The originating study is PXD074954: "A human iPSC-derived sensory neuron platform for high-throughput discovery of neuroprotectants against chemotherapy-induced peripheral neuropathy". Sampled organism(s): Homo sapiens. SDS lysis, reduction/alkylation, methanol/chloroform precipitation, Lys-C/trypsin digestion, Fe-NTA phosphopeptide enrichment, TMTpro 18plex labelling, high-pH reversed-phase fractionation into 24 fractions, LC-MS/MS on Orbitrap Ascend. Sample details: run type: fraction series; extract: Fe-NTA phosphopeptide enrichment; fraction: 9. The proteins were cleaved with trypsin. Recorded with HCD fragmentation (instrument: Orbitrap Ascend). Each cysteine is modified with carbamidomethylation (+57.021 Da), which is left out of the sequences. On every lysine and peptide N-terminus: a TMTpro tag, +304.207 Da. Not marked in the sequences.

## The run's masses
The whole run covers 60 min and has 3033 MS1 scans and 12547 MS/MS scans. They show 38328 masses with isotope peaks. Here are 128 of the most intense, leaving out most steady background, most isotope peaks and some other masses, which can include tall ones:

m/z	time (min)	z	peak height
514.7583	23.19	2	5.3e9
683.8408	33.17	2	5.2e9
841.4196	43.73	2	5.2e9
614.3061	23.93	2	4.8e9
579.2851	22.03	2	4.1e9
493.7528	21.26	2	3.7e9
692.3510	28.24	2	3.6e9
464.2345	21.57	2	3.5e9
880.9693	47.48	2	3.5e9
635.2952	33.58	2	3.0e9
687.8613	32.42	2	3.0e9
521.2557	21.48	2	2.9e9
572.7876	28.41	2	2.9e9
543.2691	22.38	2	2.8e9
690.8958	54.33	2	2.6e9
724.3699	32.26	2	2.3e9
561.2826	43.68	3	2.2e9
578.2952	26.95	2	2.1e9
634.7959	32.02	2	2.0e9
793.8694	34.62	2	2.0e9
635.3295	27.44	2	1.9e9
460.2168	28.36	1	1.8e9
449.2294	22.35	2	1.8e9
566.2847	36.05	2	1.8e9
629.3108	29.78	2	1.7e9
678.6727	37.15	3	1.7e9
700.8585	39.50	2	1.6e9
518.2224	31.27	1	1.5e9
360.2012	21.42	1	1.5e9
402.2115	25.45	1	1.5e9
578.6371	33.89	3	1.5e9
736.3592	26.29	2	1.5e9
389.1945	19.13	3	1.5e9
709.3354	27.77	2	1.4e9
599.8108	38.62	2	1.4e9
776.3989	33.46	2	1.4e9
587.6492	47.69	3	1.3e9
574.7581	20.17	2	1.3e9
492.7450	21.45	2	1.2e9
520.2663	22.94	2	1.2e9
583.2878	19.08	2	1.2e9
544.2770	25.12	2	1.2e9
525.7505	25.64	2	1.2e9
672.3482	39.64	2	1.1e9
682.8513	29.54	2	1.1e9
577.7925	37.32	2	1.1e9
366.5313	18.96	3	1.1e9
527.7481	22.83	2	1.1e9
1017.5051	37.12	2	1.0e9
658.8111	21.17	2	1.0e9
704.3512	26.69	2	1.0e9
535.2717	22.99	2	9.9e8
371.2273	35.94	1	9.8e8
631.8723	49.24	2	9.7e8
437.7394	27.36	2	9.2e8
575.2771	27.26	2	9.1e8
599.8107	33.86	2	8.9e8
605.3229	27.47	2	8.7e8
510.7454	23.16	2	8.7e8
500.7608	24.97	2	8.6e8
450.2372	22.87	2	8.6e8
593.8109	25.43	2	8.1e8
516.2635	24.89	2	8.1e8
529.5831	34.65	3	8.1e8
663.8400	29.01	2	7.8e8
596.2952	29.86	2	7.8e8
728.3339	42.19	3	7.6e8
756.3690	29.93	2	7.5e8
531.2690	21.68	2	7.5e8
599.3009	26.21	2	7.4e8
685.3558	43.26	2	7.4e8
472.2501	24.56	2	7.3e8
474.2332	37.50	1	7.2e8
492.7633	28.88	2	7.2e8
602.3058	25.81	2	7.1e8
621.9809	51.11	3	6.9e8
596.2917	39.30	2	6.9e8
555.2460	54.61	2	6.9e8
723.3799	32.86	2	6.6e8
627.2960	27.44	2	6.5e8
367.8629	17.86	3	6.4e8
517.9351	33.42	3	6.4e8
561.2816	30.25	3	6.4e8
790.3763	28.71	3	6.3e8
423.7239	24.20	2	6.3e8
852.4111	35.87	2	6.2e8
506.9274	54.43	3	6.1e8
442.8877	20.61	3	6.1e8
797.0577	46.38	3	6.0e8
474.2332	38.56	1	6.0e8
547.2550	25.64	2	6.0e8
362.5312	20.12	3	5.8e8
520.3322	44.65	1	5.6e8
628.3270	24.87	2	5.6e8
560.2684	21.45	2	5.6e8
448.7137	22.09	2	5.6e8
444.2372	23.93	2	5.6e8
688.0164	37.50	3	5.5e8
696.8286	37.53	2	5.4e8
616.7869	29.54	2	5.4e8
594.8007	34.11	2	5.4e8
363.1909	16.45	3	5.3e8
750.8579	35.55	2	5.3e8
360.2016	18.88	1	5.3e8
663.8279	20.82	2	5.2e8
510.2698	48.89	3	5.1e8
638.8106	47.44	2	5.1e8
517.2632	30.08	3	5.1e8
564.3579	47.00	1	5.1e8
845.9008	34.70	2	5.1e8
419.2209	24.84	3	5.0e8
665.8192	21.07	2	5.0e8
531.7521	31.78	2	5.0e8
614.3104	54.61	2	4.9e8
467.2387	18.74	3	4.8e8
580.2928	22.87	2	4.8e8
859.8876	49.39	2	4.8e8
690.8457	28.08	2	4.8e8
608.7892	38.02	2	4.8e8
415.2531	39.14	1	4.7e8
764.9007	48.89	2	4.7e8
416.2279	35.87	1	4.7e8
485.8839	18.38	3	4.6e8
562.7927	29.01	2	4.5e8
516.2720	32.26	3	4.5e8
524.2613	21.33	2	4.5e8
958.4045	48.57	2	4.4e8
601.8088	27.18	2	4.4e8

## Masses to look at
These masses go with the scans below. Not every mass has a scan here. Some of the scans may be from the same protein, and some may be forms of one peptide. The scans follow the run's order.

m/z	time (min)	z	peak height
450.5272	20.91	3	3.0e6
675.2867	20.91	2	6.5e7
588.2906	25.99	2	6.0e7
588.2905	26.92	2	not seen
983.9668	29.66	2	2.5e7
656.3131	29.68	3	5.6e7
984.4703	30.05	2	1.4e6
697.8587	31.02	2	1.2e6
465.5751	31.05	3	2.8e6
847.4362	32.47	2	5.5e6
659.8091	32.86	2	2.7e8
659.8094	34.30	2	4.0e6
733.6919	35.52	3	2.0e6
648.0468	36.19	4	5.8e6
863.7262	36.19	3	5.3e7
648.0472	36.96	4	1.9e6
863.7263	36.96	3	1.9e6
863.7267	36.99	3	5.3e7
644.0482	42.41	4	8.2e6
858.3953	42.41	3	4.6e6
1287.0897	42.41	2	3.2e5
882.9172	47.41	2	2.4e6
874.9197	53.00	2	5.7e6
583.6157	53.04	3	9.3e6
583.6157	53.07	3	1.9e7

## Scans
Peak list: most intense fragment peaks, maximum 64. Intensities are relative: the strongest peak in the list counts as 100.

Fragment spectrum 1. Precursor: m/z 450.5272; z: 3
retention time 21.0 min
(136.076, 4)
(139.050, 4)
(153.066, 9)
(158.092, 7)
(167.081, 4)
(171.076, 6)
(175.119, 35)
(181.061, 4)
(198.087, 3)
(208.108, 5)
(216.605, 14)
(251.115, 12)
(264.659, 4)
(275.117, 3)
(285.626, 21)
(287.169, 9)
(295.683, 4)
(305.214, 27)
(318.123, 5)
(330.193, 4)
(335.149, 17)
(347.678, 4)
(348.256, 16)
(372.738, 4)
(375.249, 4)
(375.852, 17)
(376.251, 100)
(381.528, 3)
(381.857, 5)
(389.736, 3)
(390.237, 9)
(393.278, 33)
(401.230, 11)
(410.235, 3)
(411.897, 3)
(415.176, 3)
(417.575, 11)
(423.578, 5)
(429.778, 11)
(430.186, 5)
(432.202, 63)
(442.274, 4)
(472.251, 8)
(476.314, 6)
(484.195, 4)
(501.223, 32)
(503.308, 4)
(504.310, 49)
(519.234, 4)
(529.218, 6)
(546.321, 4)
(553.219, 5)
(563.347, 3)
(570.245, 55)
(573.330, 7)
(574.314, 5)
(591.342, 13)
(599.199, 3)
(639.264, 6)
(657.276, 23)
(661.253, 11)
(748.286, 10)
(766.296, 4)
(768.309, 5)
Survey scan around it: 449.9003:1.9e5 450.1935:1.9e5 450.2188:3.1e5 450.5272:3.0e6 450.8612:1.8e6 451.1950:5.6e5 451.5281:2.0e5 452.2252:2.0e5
Sequence: AQSCS[Phospho]PCR (confidence 0.99)
Interpreted peaks: y1-NH3 (158.09) | y1 (175.12) | y3^2 (216.61) | y4-H3PO4^2 (251.12) | cleaved tag (305.21) | y2-NH3 (318.12) | y2 (335.15) | a1 (348.26) | b1 (376.25) | y3-NH3 (415.18) | y3 (432.20) | a2 (476.31) | y4-H3PO4 (501.22) | b2 (504.31) | a3 (563.35) | b3-H2O (573.33) | b3-NH3 (574.31) | b3 (591.34) | y4 (599.20) | y5-H3PO4 (661.25) | y6-H3PO4 (748.29)

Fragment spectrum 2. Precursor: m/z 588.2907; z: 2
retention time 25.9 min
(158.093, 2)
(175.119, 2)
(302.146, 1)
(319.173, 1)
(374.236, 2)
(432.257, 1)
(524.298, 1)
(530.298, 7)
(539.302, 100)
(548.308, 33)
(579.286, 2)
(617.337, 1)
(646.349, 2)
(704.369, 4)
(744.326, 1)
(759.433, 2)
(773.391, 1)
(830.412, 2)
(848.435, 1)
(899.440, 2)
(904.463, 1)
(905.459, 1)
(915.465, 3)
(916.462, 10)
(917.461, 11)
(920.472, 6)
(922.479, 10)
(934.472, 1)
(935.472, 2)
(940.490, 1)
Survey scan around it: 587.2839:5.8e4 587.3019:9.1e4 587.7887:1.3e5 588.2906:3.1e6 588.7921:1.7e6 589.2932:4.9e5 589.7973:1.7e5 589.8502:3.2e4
Sequence: S[Phospho]SGQLSGR (confidence 0.98)
Interpreted peaks: y1-NH3 (158.09) | y1 (175.12) | y3-NH3 (302.15) | y3 (319.17) | y4 (432.26) | precursor-H3PO4^2 (539.30) | precursor-H2O^2 (579.29) | y6 (617.34) | b4-H3PO4 (646.35) | y7 (704.37) | b4 (744.33) | b5-H3PO4 (759.43)

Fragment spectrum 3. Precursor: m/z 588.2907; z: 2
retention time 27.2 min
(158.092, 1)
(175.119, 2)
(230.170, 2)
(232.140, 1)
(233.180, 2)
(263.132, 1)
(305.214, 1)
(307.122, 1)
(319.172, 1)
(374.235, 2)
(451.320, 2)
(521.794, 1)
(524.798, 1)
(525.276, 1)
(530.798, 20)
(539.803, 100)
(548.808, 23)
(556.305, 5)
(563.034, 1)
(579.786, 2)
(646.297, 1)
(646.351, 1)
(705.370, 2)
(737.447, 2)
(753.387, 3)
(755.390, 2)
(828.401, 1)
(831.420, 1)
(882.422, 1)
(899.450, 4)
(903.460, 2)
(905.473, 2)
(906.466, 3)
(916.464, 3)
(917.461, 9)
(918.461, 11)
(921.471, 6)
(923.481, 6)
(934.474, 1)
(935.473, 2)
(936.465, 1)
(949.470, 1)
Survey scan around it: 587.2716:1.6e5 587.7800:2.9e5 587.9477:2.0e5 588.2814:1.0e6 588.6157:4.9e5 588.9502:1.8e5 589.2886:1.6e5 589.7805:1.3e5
Sequence: S[Phospho]SGQLSGR (confidence 0.75) or SS[Phospho]GQLSGR (confidence 0.15)
Interpreted peaks (first sequence): y1-NH3 (158.09) | y1 (175.12) | y2 (232.14) | cleaved tag (305.21) | y3 (319.17) | precursor-NH3^2 (579.79) | b4-H3PO4 (646.35)

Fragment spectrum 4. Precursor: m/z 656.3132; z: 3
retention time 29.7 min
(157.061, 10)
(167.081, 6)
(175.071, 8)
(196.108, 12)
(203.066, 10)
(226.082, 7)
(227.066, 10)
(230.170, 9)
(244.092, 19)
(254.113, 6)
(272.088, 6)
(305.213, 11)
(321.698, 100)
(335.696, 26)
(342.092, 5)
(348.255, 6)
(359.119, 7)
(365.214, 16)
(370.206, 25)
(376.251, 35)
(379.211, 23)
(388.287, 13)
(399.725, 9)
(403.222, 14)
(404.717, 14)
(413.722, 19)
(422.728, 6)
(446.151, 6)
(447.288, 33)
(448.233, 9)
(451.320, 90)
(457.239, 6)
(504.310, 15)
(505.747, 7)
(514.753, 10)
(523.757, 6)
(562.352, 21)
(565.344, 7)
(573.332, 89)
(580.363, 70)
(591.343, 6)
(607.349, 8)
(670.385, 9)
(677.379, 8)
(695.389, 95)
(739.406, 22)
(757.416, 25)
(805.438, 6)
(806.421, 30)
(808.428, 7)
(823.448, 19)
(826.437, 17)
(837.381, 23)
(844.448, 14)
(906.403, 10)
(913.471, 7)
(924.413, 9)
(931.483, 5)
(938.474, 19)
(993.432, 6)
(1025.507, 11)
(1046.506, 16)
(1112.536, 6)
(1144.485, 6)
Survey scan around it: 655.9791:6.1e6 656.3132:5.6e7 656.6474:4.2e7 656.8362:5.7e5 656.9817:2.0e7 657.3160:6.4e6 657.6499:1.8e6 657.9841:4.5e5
Sequence: AAGS[Phospho]PSSSDQDEK (confidence 0.95)
Interpreted peaks: internal-SS-H2O (157.06) | internal-SS (175.07) | internal-SD (203.07) | internal-DQ (244.09) | cleaved tag (305.21) | a1 (348.26) | internal-DQD (359.12) | b1 (376.25) | y4-H2O^2 (403.22) | internal-SDQD (446.15) | b2 (447.29) | y1 (451.32) | b3 (504.31) | y2-H2O (562.35) | b4-H3PO4 (573.33) | y2 (580.36) | b5-H3PO4 (670.39) | y3-H2O (677.38) | y3 (695.39) | b6-H3PO4 (757.42) | y4-H2O (805.44) | y4-NH3 (806.42) | y4 (823.45) | b6-H2O (837.38) | b7-H3PO4 (844.45) | b7-H2O (924.41) | b8-H3PO4 (931.48) | y5 (938.47) | y6 (1025.51) | b9-H3PO4 (1046.51) | y7 (1112.54) | b9 (1144.49)

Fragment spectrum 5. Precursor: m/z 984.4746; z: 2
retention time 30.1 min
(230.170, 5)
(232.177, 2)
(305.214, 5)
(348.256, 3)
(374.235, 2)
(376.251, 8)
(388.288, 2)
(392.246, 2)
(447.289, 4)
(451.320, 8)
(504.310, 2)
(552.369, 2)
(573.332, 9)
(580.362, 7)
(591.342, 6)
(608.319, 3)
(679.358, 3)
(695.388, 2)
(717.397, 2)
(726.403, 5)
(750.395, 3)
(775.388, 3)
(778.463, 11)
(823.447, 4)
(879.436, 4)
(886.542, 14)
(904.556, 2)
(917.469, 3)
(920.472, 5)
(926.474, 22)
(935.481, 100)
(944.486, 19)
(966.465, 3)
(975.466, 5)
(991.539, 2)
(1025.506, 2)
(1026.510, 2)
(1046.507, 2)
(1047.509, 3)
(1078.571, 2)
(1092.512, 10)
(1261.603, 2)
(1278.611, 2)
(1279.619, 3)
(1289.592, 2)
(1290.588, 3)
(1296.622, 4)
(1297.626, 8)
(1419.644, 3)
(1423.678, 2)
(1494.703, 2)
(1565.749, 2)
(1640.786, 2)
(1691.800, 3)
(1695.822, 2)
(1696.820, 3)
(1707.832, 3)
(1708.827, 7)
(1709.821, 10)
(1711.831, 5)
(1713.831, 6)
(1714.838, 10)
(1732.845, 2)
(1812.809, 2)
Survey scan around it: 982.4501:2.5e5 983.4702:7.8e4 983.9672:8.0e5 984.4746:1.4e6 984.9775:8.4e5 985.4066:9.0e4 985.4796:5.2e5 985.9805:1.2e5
Sequence: AAGS[Phospho]PSSSDQDEK as its M+1 isotope (confidence 0.55) or AAGSPSS[Phospho]SDQDEK as its M+1 isotope (confidence 0.15) or AAGSPS[Phospho]SSDQDEK as its M+1 isotope (confidence 0.15)
Interpreted peaks (first sequence): cleaved tag (305.21) | a1 (348.26) | b1 (376.25) | b2 (447.29) | y1 (451.32) | b3 (504.31) | b4-H3PO4 (573.33) | y2 (580.36) | y3 (695.39) | y4 (823.45) | y5-H2O (920.47) | y6 (1025.51) | y6 13C (1026.51) | b9-H3PO4 (1046.51) | b9-H3PO4 13C (1047.51) | y9-H2O (1278.61) | y9-H2O 13C (1279.62) | b11-H3PO4 (1289.59) | b11-H3PO4 13C (1290.59) | y9 (1296.62) | y9 13C (1297.63)

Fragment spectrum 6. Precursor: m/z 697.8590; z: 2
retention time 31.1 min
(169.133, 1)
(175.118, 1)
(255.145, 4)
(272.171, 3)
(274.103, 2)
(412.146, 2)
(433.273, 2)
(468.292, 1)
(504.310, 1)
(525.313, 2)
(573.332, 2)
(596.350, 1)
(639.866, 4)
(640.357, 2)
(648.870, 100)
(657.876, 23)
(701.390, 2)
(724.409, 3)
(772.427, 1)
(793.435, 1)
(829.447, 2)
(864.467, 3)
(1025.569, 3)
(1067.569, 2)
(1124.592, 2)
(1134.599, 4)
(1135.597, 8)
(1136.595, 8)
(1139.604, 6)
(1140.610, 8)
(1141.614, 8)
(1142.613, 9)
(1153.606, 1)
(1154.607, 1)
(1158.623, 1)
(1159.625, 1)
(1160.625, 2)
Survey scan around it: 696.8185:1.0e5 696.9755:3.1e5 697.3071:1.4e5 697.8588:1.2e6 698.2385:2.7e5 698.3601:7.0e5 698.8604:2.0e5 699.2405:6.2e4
Sequence: QAS[Phospho]QAGPVPR (confidence 0.99)
Interpreted peaks: y1 (175.12) | y2-NH3 (255.15) | y2 (272.17) | b1 (433.27) | y4 (468.29) | b2 (504.31) | y5 (525.31) | b3-H3PO4 (573.33) | y6 (596.35) | precursor-H3PO4^2 (648.87) | b4-H3PO4 (701.39) | y7 (724.41) | b5-H3PO4 (772.43) | y8-H3PO4 (793.44) | b6-H3PO4 (829.45) | y9-H3PO4 (864.47) | b8-H3PO4 (1025.57)

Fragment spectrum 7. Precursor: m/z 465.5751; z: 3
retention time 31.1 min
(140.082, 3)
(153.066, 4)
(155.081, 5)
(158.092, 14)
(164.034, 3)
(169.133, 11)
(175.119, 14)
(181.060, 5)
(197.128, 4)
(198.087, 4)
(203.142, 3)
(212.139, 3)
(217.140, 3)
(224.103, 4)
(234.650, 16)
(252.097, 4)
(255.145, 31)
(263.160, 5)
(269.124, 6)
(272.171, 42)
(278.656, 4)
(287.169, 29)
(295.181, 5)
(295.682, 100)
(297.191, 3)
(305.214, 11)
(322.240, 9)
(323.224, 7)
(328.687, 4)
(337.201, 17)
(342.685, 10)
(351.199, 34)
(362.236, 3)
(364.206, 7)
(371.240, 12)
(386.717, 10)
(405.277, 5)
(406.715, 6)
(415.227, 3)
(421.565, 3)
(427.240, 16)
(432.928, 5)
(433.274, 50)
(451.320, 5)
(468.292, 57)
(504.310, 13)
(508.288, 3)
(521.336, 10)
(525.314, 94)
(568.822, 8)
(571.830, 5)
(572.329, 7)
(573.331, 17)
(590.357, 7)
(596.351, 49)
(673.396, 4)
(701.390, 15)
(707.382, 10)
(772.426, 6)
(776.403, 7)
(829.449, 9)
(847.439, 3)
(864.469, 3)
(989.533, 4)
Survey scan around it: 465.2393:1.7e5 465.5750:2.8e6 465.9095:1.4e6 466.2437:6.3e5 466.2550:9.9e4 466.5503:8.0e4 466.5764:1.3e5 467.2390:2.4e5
The same neutral mass as scan 6, in a different charge state and at about the same time. The peaks in common include scan 6's b1, b2, y1, y2, y4, y5 and y6.
Sequence: QAS[Phospho]QAGPVPR (confidence 0.99)
Interpreted peaks: internal-GP (155.08) | y1-NH3 (158.09) | internal-PV-CO (169.13) | y1 (175.12) | internal-PV (197.13) | y4^2 (234.65) | y2-NH3 (255.15) | y5^2 (263.16) | y2 (272.17) | cleaved tag (305.21) | y3 (371.24) | a1 (405.28) | b1 (433.27) | y4 (468.29) | b2 (504.31) | y5-NH3 (508.29) | y5 (525.31) | b3-H3PO4 (573.33) | y6 (596.35) | b4-H3PO4 (701.39) | y7-NH3 (707.38) | b5-H3PO4 (772.43) | b6-H3PO4 (829.45) | y9-H3PO4 (864.47)

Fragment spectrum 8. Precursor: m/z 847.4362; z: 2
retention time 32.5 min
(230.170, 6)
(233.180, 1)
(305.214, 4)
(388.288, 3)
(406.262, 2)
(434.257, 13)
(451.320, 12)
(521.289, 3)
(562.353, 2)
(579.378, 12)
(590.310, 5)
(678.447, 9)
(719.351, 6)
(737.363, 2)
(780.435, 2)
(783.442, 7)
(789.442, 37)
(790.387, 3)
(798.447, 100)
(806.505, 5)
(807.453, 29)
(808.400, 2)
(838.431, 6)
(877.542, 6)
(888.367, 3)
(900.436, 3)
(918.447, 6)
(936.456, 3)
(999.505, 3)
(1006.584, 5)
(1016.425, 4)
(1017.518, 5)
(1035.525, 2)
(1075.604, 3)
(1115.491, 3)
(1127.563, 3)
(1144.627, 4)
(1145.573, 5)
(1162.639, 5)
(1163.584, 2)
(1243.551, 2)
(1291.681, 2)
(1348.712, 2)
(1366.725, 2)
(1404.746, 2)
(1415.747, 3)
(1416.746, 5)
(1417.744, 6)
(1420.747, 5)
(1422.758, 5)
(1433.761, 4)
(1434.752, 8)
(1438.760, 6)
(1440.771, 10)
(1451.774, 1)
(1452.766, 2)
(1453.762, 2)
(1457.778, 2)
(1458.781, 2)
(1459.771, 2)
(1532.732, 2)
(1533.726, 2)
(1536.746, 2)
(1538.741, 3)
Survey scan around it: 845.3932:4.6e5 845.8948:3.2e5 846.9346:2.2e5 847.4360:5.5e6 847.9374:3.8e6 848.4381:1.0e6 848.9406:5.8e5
Sequence: ESS[Phospho]EAQVQK (confidence 0.98)
Interpreted peaks: cleaved tag (305.21) | a1 (406.26) | b1 (434.26) | y1 (451.32) | b2 (521.29) | y2-NH3 (562.35) | y2 (579.38) | b3-H3PO4 (590.31) | y3 (678.45) | b4-H3PO4 (719.35) | b5-H3PO4 (790.39) | precursor-H3PO4^2 (798.45) | y4 (806.51) | precursor-H2O^2 (838.43) | y5 (877.54) | b5 (888.37) | b6-H3PO4 (918.45) | y6 (1006.58) | b6 (1016.43) | b7-H3PO4 (1017.52) | y7-H3PO4 (1075.60) | b7 (1115.49) | b8-H3PO4 (1145.57) | y8-H3PO4 (1162.64) | b8 (1243.55)

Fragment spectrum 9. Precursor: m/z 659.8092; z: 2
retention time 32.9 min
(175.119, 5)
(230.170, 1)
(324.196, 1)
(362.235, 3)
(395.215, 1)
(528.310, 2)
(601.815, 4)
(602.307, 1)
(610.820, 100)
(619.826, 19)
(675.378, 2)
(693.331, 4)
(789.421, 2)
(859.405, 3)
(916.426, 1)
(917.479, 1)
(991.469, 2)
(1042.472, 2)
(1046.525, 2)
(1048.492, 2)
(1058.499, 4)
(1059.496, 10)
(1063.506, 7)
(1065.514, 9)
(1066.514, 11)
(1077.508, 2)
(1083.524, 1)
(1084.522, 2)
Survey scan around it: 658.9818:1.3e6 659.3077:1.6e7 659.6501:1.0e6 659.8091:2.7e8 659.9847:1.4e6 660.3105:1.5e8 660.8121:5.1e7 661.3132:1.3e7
Sequence: GPS[Phospho]FNQER (confidence 0.99)
Interpreted peaks: y1 (175.12) | b1 (362.24) | b3-H3PO4 (528.31) | precursor-H3PO4^2 (610.82) | b4-H3PO4 (675.38) | y5 (693.33) | b5-H3PO4 (789.42) | y7-H3PO4 (859.41) | b6-H3PO4 (917.48) | b7-H3PO4 (1046.53)

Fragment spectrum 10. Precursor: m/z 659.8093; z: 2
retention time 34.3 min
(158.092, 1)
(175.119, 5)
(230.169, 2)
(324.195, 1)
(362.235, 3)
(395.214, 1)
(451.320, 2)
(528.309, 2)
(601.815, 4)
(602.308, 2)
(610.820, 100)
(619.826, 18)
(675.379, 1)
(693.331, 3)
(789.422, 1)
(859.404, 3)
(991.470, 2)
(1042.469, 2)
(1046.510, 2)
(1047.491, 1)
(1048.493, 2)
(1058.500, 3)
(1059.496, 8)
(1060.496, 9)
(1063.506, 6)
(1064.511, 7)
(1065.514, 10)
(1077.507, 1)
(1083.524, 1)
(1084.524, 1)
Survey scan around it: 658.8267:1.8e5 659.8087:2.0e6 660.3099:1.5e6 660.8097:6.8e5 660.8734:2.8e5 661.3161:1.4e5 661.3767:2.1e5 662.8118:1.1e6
The same precursor as scan 9. Shared peaks include that scan's b1, y1 and y5.
Sequence: GPS[Phospho]FNQER (confidence 0.99)
Interpreted peaks: y1-NH3 (158.09) | y1 (175.12) | b1 (362.24) | b3-H3PO4 (528.31) | precursor-H3PO4^2 (610.82) | b4-H3PO4 (675.38) | y5 (693.33) | b5-H3PO4 (789.42) | y7-H3PO4 (859.40) | b7-H3PO4 (1046.51)

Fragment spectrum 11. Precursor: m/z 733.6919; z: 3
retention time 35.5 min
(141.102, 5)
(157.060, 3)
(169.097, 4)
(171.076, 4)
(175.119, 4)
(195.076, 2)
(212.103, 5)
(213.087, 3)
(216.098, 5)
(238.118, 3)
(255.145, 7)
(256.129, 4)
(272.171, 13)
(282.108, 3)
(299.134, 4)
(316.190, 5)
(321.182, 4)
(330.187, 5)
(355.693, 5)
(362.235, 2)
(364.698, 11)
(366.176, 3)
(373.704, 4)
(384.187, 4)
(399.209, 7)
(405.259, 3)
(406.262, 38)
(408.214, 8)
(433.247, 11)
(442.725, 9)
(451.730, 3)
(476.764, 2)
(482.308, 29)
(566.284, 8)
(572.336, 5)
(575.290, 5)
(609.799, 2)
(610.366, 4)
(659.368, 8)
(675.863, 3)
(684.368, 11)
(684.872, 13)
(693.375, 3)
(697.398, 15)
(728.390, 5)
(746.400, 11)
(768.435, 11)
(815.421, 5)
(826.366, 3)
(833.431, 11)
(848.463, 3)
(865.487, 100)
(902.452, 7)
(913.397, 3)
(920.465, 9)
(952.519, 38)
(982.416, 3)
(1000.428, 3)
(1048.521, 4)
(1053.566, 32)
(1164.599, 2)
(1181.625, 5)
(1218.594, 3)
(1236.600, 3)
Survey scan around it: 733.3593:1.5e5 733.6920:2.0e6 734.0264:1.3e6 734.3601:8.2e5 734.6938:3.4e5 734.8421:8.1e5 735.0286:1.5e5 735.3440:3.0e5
Sequence: TPS[Phospho]SSSSQTSPASQPLPR (confidence 0.75) or TPSS[Phospho]SSSQTSPASQPLPR (confidence 0.20)
Interpreted peaks (first sequence): internal-PA-CO (141.10) | internal-PA (169.10) | y1 (175.12) | internal-SQ (216.10) | internal-SPA-H2O (238.12) | y2-NH3 (255.15) | internal-SPA (256.13) | y2 (272.17) | internal-PASQ (384.19) | b1 (406.26) | y8^2 (433.25) | y9^2 (476.76) | y4 (482.31) | b3-H3PO4 (572.34) | y5 (610.37) | b4-H3PO4 (659.37) | y6 (697.40) | b5-H3PO4 (746.40) | y7 (768.44) | b5-H2O (826.37) | b6-H3PO4 (833.43) | y8-NH3 (848.46) | y8 (865.49) | b6-H2O (913.40) | b7-H3PO4 (920.47) | y9 (952.52) | b7-H2O (1000.43) | b8-H3PO4 (1048.52) | y10 (1053.57) | y11-NH3 (1164.60) | y11 (1181.63) | b10-H3PO4 (1236.60)

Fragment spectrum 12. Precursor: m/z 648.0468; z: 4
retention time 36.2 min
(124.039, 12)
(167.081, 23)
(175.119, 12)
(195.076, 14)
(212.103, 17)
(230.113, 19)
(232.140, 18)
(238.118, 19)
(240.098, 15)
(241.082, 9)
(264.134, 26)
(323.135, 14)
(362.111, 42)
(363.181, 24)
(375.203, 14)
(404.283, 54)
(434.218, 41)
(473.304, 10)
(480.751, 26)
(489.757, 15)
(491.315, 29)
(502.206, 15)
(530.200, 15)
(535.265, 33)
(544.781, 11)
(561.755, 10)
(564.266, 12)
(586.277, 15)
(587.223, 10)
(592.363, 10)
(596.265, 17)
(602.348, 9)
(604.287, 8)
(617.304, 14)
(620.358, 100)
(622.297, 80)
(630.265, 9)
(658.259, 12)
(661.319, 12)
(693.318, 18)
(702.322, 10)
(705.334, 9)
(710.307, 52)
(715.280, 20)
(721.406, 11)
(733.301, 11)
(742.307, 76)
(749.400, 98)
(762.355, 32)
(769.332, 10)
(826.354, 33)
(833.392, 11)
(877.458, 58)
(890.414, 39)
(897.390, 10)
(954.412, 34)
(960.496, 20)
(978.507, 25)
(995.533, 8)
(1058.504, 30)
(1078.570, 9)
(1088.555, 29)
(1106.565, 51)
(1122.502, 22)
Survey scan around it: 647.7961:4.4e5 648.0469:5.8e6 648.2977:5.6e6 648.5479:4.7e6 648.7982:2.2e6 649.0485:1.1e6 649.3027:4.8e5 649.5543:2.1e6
Sequence: VSEEQTQPPS[Phospho]PAGAGM[Oxidation]STAMGR (confidence 0.99)
Interpreted peaks: y1 (175.12) | internal-QT-H2O (212.10) | internal-QT (230.11) | y2 (232.14) | internal-PPS[Phospho] (362.11) | y3 (363.18) | b1 (404.28) | y4 (434.22) | b2-H2O (473.30) | b2 (491.32) | internal-PPS[Phospho]PA (530.20) | y5 (535.27) | y12^2 (561.76) | internal-PPS[Phospho]PAG (587.22) | a3 (592.36) | y13-H3PO4^2 (596.27) | b3-H2O (602.35) | y6-H2O (604.29) | b3 (620.36) | y6 (622.30) | y15-H3PO4^2 (693.32) | y7-CH4SO (705.33) | y15-CH4SO^2 (710.31) | a4 (721.41) | y15-H2O^2 (733.30) | y15^2 (742.31) | b4 (749.40) | y8-CH4SO (762.36) | y7 (769.33) | y8 (826.35) | y9-CH4SO (833.39) | b5 (877.46) | y10-CH4SO (890.41) | y9 (897.39) | y10 (954.41) | b6-H2O (960.50) | b6 (978.51) | y12-CH4SO (1058.50) | a7 (1078.57) | b7-H2O (1088.56) | b7 (1106.57) | y12 (1122.50)

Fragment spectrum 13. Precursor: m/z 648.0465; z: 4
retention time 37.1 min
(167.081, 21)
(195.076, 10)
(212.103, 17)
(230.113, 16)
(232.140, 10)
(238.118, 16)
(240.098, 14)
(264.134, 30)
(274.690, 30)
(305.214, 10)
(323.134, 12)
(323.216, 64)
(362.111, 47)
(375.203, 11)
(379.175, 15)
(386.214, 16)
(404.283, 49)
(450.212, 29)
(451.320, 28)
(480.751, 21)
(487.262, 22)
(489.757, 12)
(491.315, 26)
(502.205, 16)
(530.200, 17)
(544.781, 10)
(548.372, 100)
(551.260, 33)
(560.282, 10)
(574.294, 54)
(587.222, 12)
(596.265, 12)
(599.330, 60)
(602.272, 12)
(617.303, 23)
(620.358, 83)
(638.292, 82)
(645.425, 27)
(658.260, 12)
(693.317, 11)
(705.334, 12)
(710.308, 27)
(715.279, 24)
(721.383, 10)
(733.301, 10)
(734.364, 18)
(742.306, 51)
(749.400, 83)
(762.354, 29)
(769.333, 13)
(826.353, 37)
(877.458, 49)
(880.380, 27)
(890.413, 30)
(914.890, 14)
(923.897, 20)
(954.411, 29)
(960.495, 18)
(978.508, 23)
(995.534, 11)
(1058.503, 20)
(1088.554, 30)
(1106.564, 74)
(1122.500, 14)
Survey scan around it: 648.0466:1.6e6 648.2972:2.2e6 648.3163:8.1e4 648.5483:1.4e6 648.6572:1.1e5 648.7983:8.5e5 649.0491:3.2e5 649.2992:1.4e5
Same precursor as scan 12. A modification may sit on another residue here, which would move the fragments between the two sites. Shared peaks include scan 12's b6, b7, y2, y7, y8, y10, y12 and y15^2.
Sequence: VSEEQTQPPS[Phospho]PAGAGMSTAM[Oxidation]GR (confidence 0.99)
Interpreted peaks: internal-QT-H2O (212.10) | internal-QT (230.11) | y2 (232.14) | cleaved tag (305.21) | internal-PPS[Phospho] (362.11) | y3 (379.18) | y4-CH4SO (386.21) | b1 (404.28) | y4 (450.21) | y5-CH4SO (487.26) | b2 (491.32) | internal-PPS[Phospho]PA (530.20) | y5 (551.26) | y6-CH4SO (574.29) | internal-PPS[Phospho]PAG (587.22) | y13-H3PO4^2 (596.27) | b3 (620.36) | y6 (638.29) | y15-H3PO4^2 (693.32) | y7-CH4SO (705.33) | y15-CH4SO^2 (710.31) | y15-H2O^2 (733.30) | y15^2 (742.31) | b4 (749.40) | y8-CH4SO (762.35) | y7 (769.33) | y8 (826.35) | b5 (877.46) | y10-CH4SO (890.41) | y10 (954.41) | b6-H2O (960.50) | b6 (978.51) | y12-CH4SO (1058.50) | b7-H2O (1088.55) | b7 (1106.56) | y12 (1122.50)

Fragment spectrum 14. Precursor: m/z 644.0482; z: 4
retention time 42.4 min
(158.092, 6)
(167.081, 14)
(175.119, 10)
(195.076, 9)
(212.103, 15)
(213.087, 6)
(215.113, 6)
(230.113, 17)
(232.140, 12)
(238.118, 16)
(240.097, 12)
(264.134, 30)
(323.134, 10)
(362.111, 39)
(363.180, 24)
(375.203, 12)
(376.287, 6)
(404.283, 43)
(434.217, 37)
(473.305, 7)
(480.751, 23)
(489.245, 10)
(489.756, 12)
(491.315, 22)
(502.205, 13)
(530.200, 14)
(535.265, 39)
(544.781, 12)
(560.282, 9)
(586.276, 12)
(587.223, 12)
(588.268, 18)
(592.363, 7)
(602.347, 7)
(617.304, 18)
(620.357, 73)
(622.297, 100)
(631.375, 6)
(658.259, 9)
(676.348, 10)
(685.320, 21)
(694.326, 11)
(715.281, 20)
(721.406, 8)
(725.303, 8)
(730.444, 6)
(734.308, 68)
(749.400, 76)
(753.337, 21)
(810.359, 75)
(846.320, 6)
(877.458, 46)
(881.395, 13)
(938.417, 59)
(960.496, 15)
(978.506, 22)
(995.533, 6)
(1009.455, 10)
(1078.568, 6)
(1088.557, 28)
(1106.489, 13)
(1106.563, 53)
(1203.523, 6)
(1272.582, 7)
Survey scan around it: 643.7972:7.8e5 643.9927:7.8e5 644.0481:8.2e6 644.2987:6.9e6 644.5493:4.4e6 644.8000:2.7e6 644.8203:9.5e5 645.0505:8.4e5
Compared with scan 13, this peptide measures about 15.99 Da lighter. Shared peaks include scan 13's b1, b2, b3, b4, b5, b6, b7 and y2. Moved by the same mass: scan 13's y3 to 363.18, y4 to 434.22, y5 to 535.27, y6 to 622.30, y7 to 753.34.
Sequence: VSEEQTQPPS[Phospho]PAGAGMSTAMGR (confidence 0.99)
Interpreted peaks: y1-NH3 (158.09) | y1 (175.12) | internal-QT-H2O (212.10) | y2-NH3 (215.11) | internal-QT (230.11) | y2 (232.14) | internal-PPS[Phospho] (362.11) | y3 (363.18) | a1 (376.29) | b1 (404.28) | y4 (434.22) | b2-H2O (473.31) | b2 (491.32) | internal-PPS[Phospho]PA (530.20) | y5 (535.27) | internal-PPS[Phospho]PAG (587.22) | y13-H3PO4^2 (588.27) | a3 (592.36) | b3-H2O (602.35) | b3 (620.36) | y6 (622.30) | y15-H3PO4^2 (685.32) | a4 (721.41) | y15-H2O^2 (725.30) | y15^2 (734.31) | b4 (749.40) | y7 (753.34) | y8 (810.36) | b5 (877.46) | y9 (881.40) | y10 (938.42) | b6-H2O (960.50) | b6 (978.51) | y11 (1009.46) | a7 (1078.57) | b7-H2O (1088.56) | b7 (1106.56) | y14-H3PO4 (1272.58)

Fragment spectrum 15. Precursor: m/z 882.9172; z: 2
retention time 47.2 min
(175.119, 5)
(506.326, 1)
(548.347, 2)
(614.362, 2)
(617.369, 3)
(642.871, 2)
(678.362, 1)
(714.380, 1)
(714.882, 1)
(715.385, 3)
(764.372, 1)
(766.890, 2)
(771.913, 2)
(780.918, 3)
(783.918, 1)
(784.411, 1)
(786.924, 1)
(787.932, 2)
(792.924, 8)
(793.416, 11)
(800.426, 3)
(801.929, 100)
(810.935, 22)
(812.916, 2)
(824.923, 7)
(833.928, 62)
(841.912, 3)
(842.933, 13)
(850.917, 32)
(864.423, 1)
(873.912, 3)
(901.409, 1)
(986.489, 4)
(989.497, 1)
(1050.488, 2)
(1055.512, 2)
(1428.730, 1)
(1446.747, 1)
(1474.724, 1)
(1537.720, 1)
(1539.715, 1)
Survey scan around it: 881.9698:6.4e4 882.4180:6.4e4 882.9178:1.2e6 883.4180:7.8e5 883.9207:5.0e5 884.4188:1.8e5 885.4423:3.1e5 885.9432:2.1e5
Sequence: SRS[Phospho]GEGEVSGLM[Oxidation]R (confidence 0.85) or S[Phospho]RSGEGEVSGLM[Oxidation]R (confidence 0.05)
Interpreted peaks (first sequence): y1 (175.12) | b2 (548.35) | y6-CH4SO (614.36) | b3-H3PO4 (617.37) | y6 (678.36) | y8-CH4SO (800.43) | precursor-H3PO4^2 (833.93) | precursor-CH4SO^2 (850.92) | y8 (864.42) | precursor-H2O^2 (873.91) | b5 (901.41) | y10-CH4SO (986.49) | b7-H3PO4 (989.50) | y10 (1050.49)

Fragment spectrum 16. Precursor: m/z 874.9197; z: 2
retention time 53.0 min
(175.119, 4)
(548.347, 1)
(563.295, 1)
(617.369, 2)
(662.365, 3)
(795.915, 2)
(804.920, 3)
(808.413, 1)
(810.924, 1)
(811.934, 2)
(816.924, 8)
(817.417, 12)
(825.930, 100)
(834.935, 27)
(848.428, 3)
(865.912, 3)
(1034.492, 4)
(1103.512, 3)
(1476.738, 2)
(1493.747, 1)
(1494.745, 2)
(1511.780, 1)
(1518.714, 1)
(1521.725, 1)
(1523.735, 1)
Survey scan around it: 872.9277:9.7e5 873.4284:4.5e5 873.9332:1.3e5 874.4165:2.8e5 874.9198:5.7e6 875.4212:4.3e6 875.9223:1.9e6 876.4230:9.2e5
Compared with scan 15, the neutral mass is about 15.99 Da lighter. Shared peaks include that scan's b2 and y1. Moved by the same mass: that scan's y6 to 662.37, y8 to 848.43, y10 to 1034.49.
Sequence: SRS[Phospho]GEGEVSGLMR (confidence 0.98)
Interpreted peaks: y1 (175.12) | b2 (548.35) | y5 (563.30) | b3-H3PO4 (617.37) | y6 (662.37) | precursor-H3PO4^2 (825.93) | y8 (848.43) | precursor-H2O^2 (865.91) | y10 (1034.49) | y11-H3PO4 (1103.51) | b12-H3PO4 (1476.74)

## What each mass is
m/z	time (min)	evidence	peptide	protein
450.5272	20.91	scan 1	AQSCS[Phospho]PCR	APC2
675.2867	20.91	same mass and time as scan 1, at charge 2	AQSCS[Phospho]PCR	APC2
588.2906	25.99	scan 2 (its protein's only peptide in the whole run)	S[Phospho]SGQLSGR	NHSL3 (rests on one peptide)
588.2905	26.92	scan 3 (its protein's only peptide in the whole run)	S[Phospho]SGQLSGR (site uncertain)	NHSL3 (rests on one peptide)
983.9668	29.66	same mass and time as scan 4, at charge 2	AAGS[Phospho]PSSSDQDEK	PRRC2C
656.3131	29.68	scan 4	AAGS[Phospho]PSSSDQDEK	PRRC2C
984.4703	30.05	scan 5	AAGS[Phospho]PSSSDQDEK as its M+1 isotope (site uncertain)	PRRC2C
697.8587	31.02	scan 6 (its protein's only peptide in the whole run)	QAS[Phospho]QAGPVPR	SYN1 (rests on one peptide)
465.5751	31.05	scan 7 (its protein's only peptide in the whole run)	QAS[Phospho]QAGPVPR	SYN1 (rests on one peptide)
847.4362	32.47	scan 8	ESS[Phospho]EAQVQK	PRRC2C
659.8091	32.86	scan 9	GPS[Phospho]FNQER	PRRC2C
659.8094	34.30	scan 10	GPS[Phospho]FNQER	PRRC2C
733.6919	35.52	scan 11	TPS[Phospho]SSSSQTSPASQPLPR (site uncertain)	APC2
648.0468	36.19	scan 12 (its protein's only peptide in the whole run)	VSEEQTQPPS[Phospho]PAGAGM[Oxidation]STAMGR	IFI16 (rests on one peptide)
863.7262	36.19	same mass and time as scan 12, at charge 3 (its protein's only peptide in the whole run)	VSEEQTQPPS[Phospho]PAGAGM[Oxidation]STAMGR	IFI16 (rests on one peptide)
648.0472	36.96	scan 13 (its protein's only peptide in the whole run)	VSEEQTQPPS[Phospho]PAGAGMSTAM[Oxidation]GR	IFI16 (rests on one peptide)
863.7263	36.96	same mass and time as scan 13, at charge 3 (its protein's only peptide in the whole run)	VSEEQTQPPS[Phospho]PAGAGMSTAM[Oxidation]GR	IFI16 (rests on one peptide)
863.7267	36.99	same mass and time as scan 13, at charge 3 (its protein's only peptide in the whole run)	VSEEQTQPPS[Phospho]PAGAGMSTAM[Oxidation]GR	IFI16 (rests on one peptide)
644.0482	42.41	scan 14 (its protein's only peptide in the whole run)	VSEEQTQPPS[Phospho]PAGAGMSTAMGR	IFI16 (rests on one peptide)
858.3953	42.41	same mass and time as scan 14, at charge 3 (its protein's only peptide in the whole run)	VSEEQTQPPS[Phospho]PAGAGMSTAMGR	IFI16 (rests on one peptide)
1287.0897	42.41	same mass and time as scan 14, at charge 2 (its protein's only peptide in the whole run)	VSEEQTQPPS[Phospho]PAGAGMSTAMGR	IFI16 (rests on one peptide)
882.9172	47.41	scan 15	SRS[Phospho]GEGEVSGLM[Oxidation]R (site uncertain)	TRIM28
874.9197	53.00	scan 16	SRS[Phospho]GEGEVSGLMR	TRIM28
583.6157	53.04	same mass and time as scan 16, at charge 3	SRS[Phospho]GEGEVSGLMR	TRIM28
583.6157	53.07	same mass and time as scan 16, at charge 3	SRS[Phospho]GEGEVSGLMR	TRIM28

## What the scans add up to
- Scans 1 and 11: 2 peptides of Adenomatous polyposis coli protein 2 (APC2, O95996). These scans cover residues 889-896 and 1871-1888 of its 2303 residues.
- Scans 4, 5, 8, 9 and 10: 3 peptides of Protein PRRC2C (PRRC2C, Q9Y520). These scans cover residues 184-196, 393-400 and 865-873 of its 2896 residues.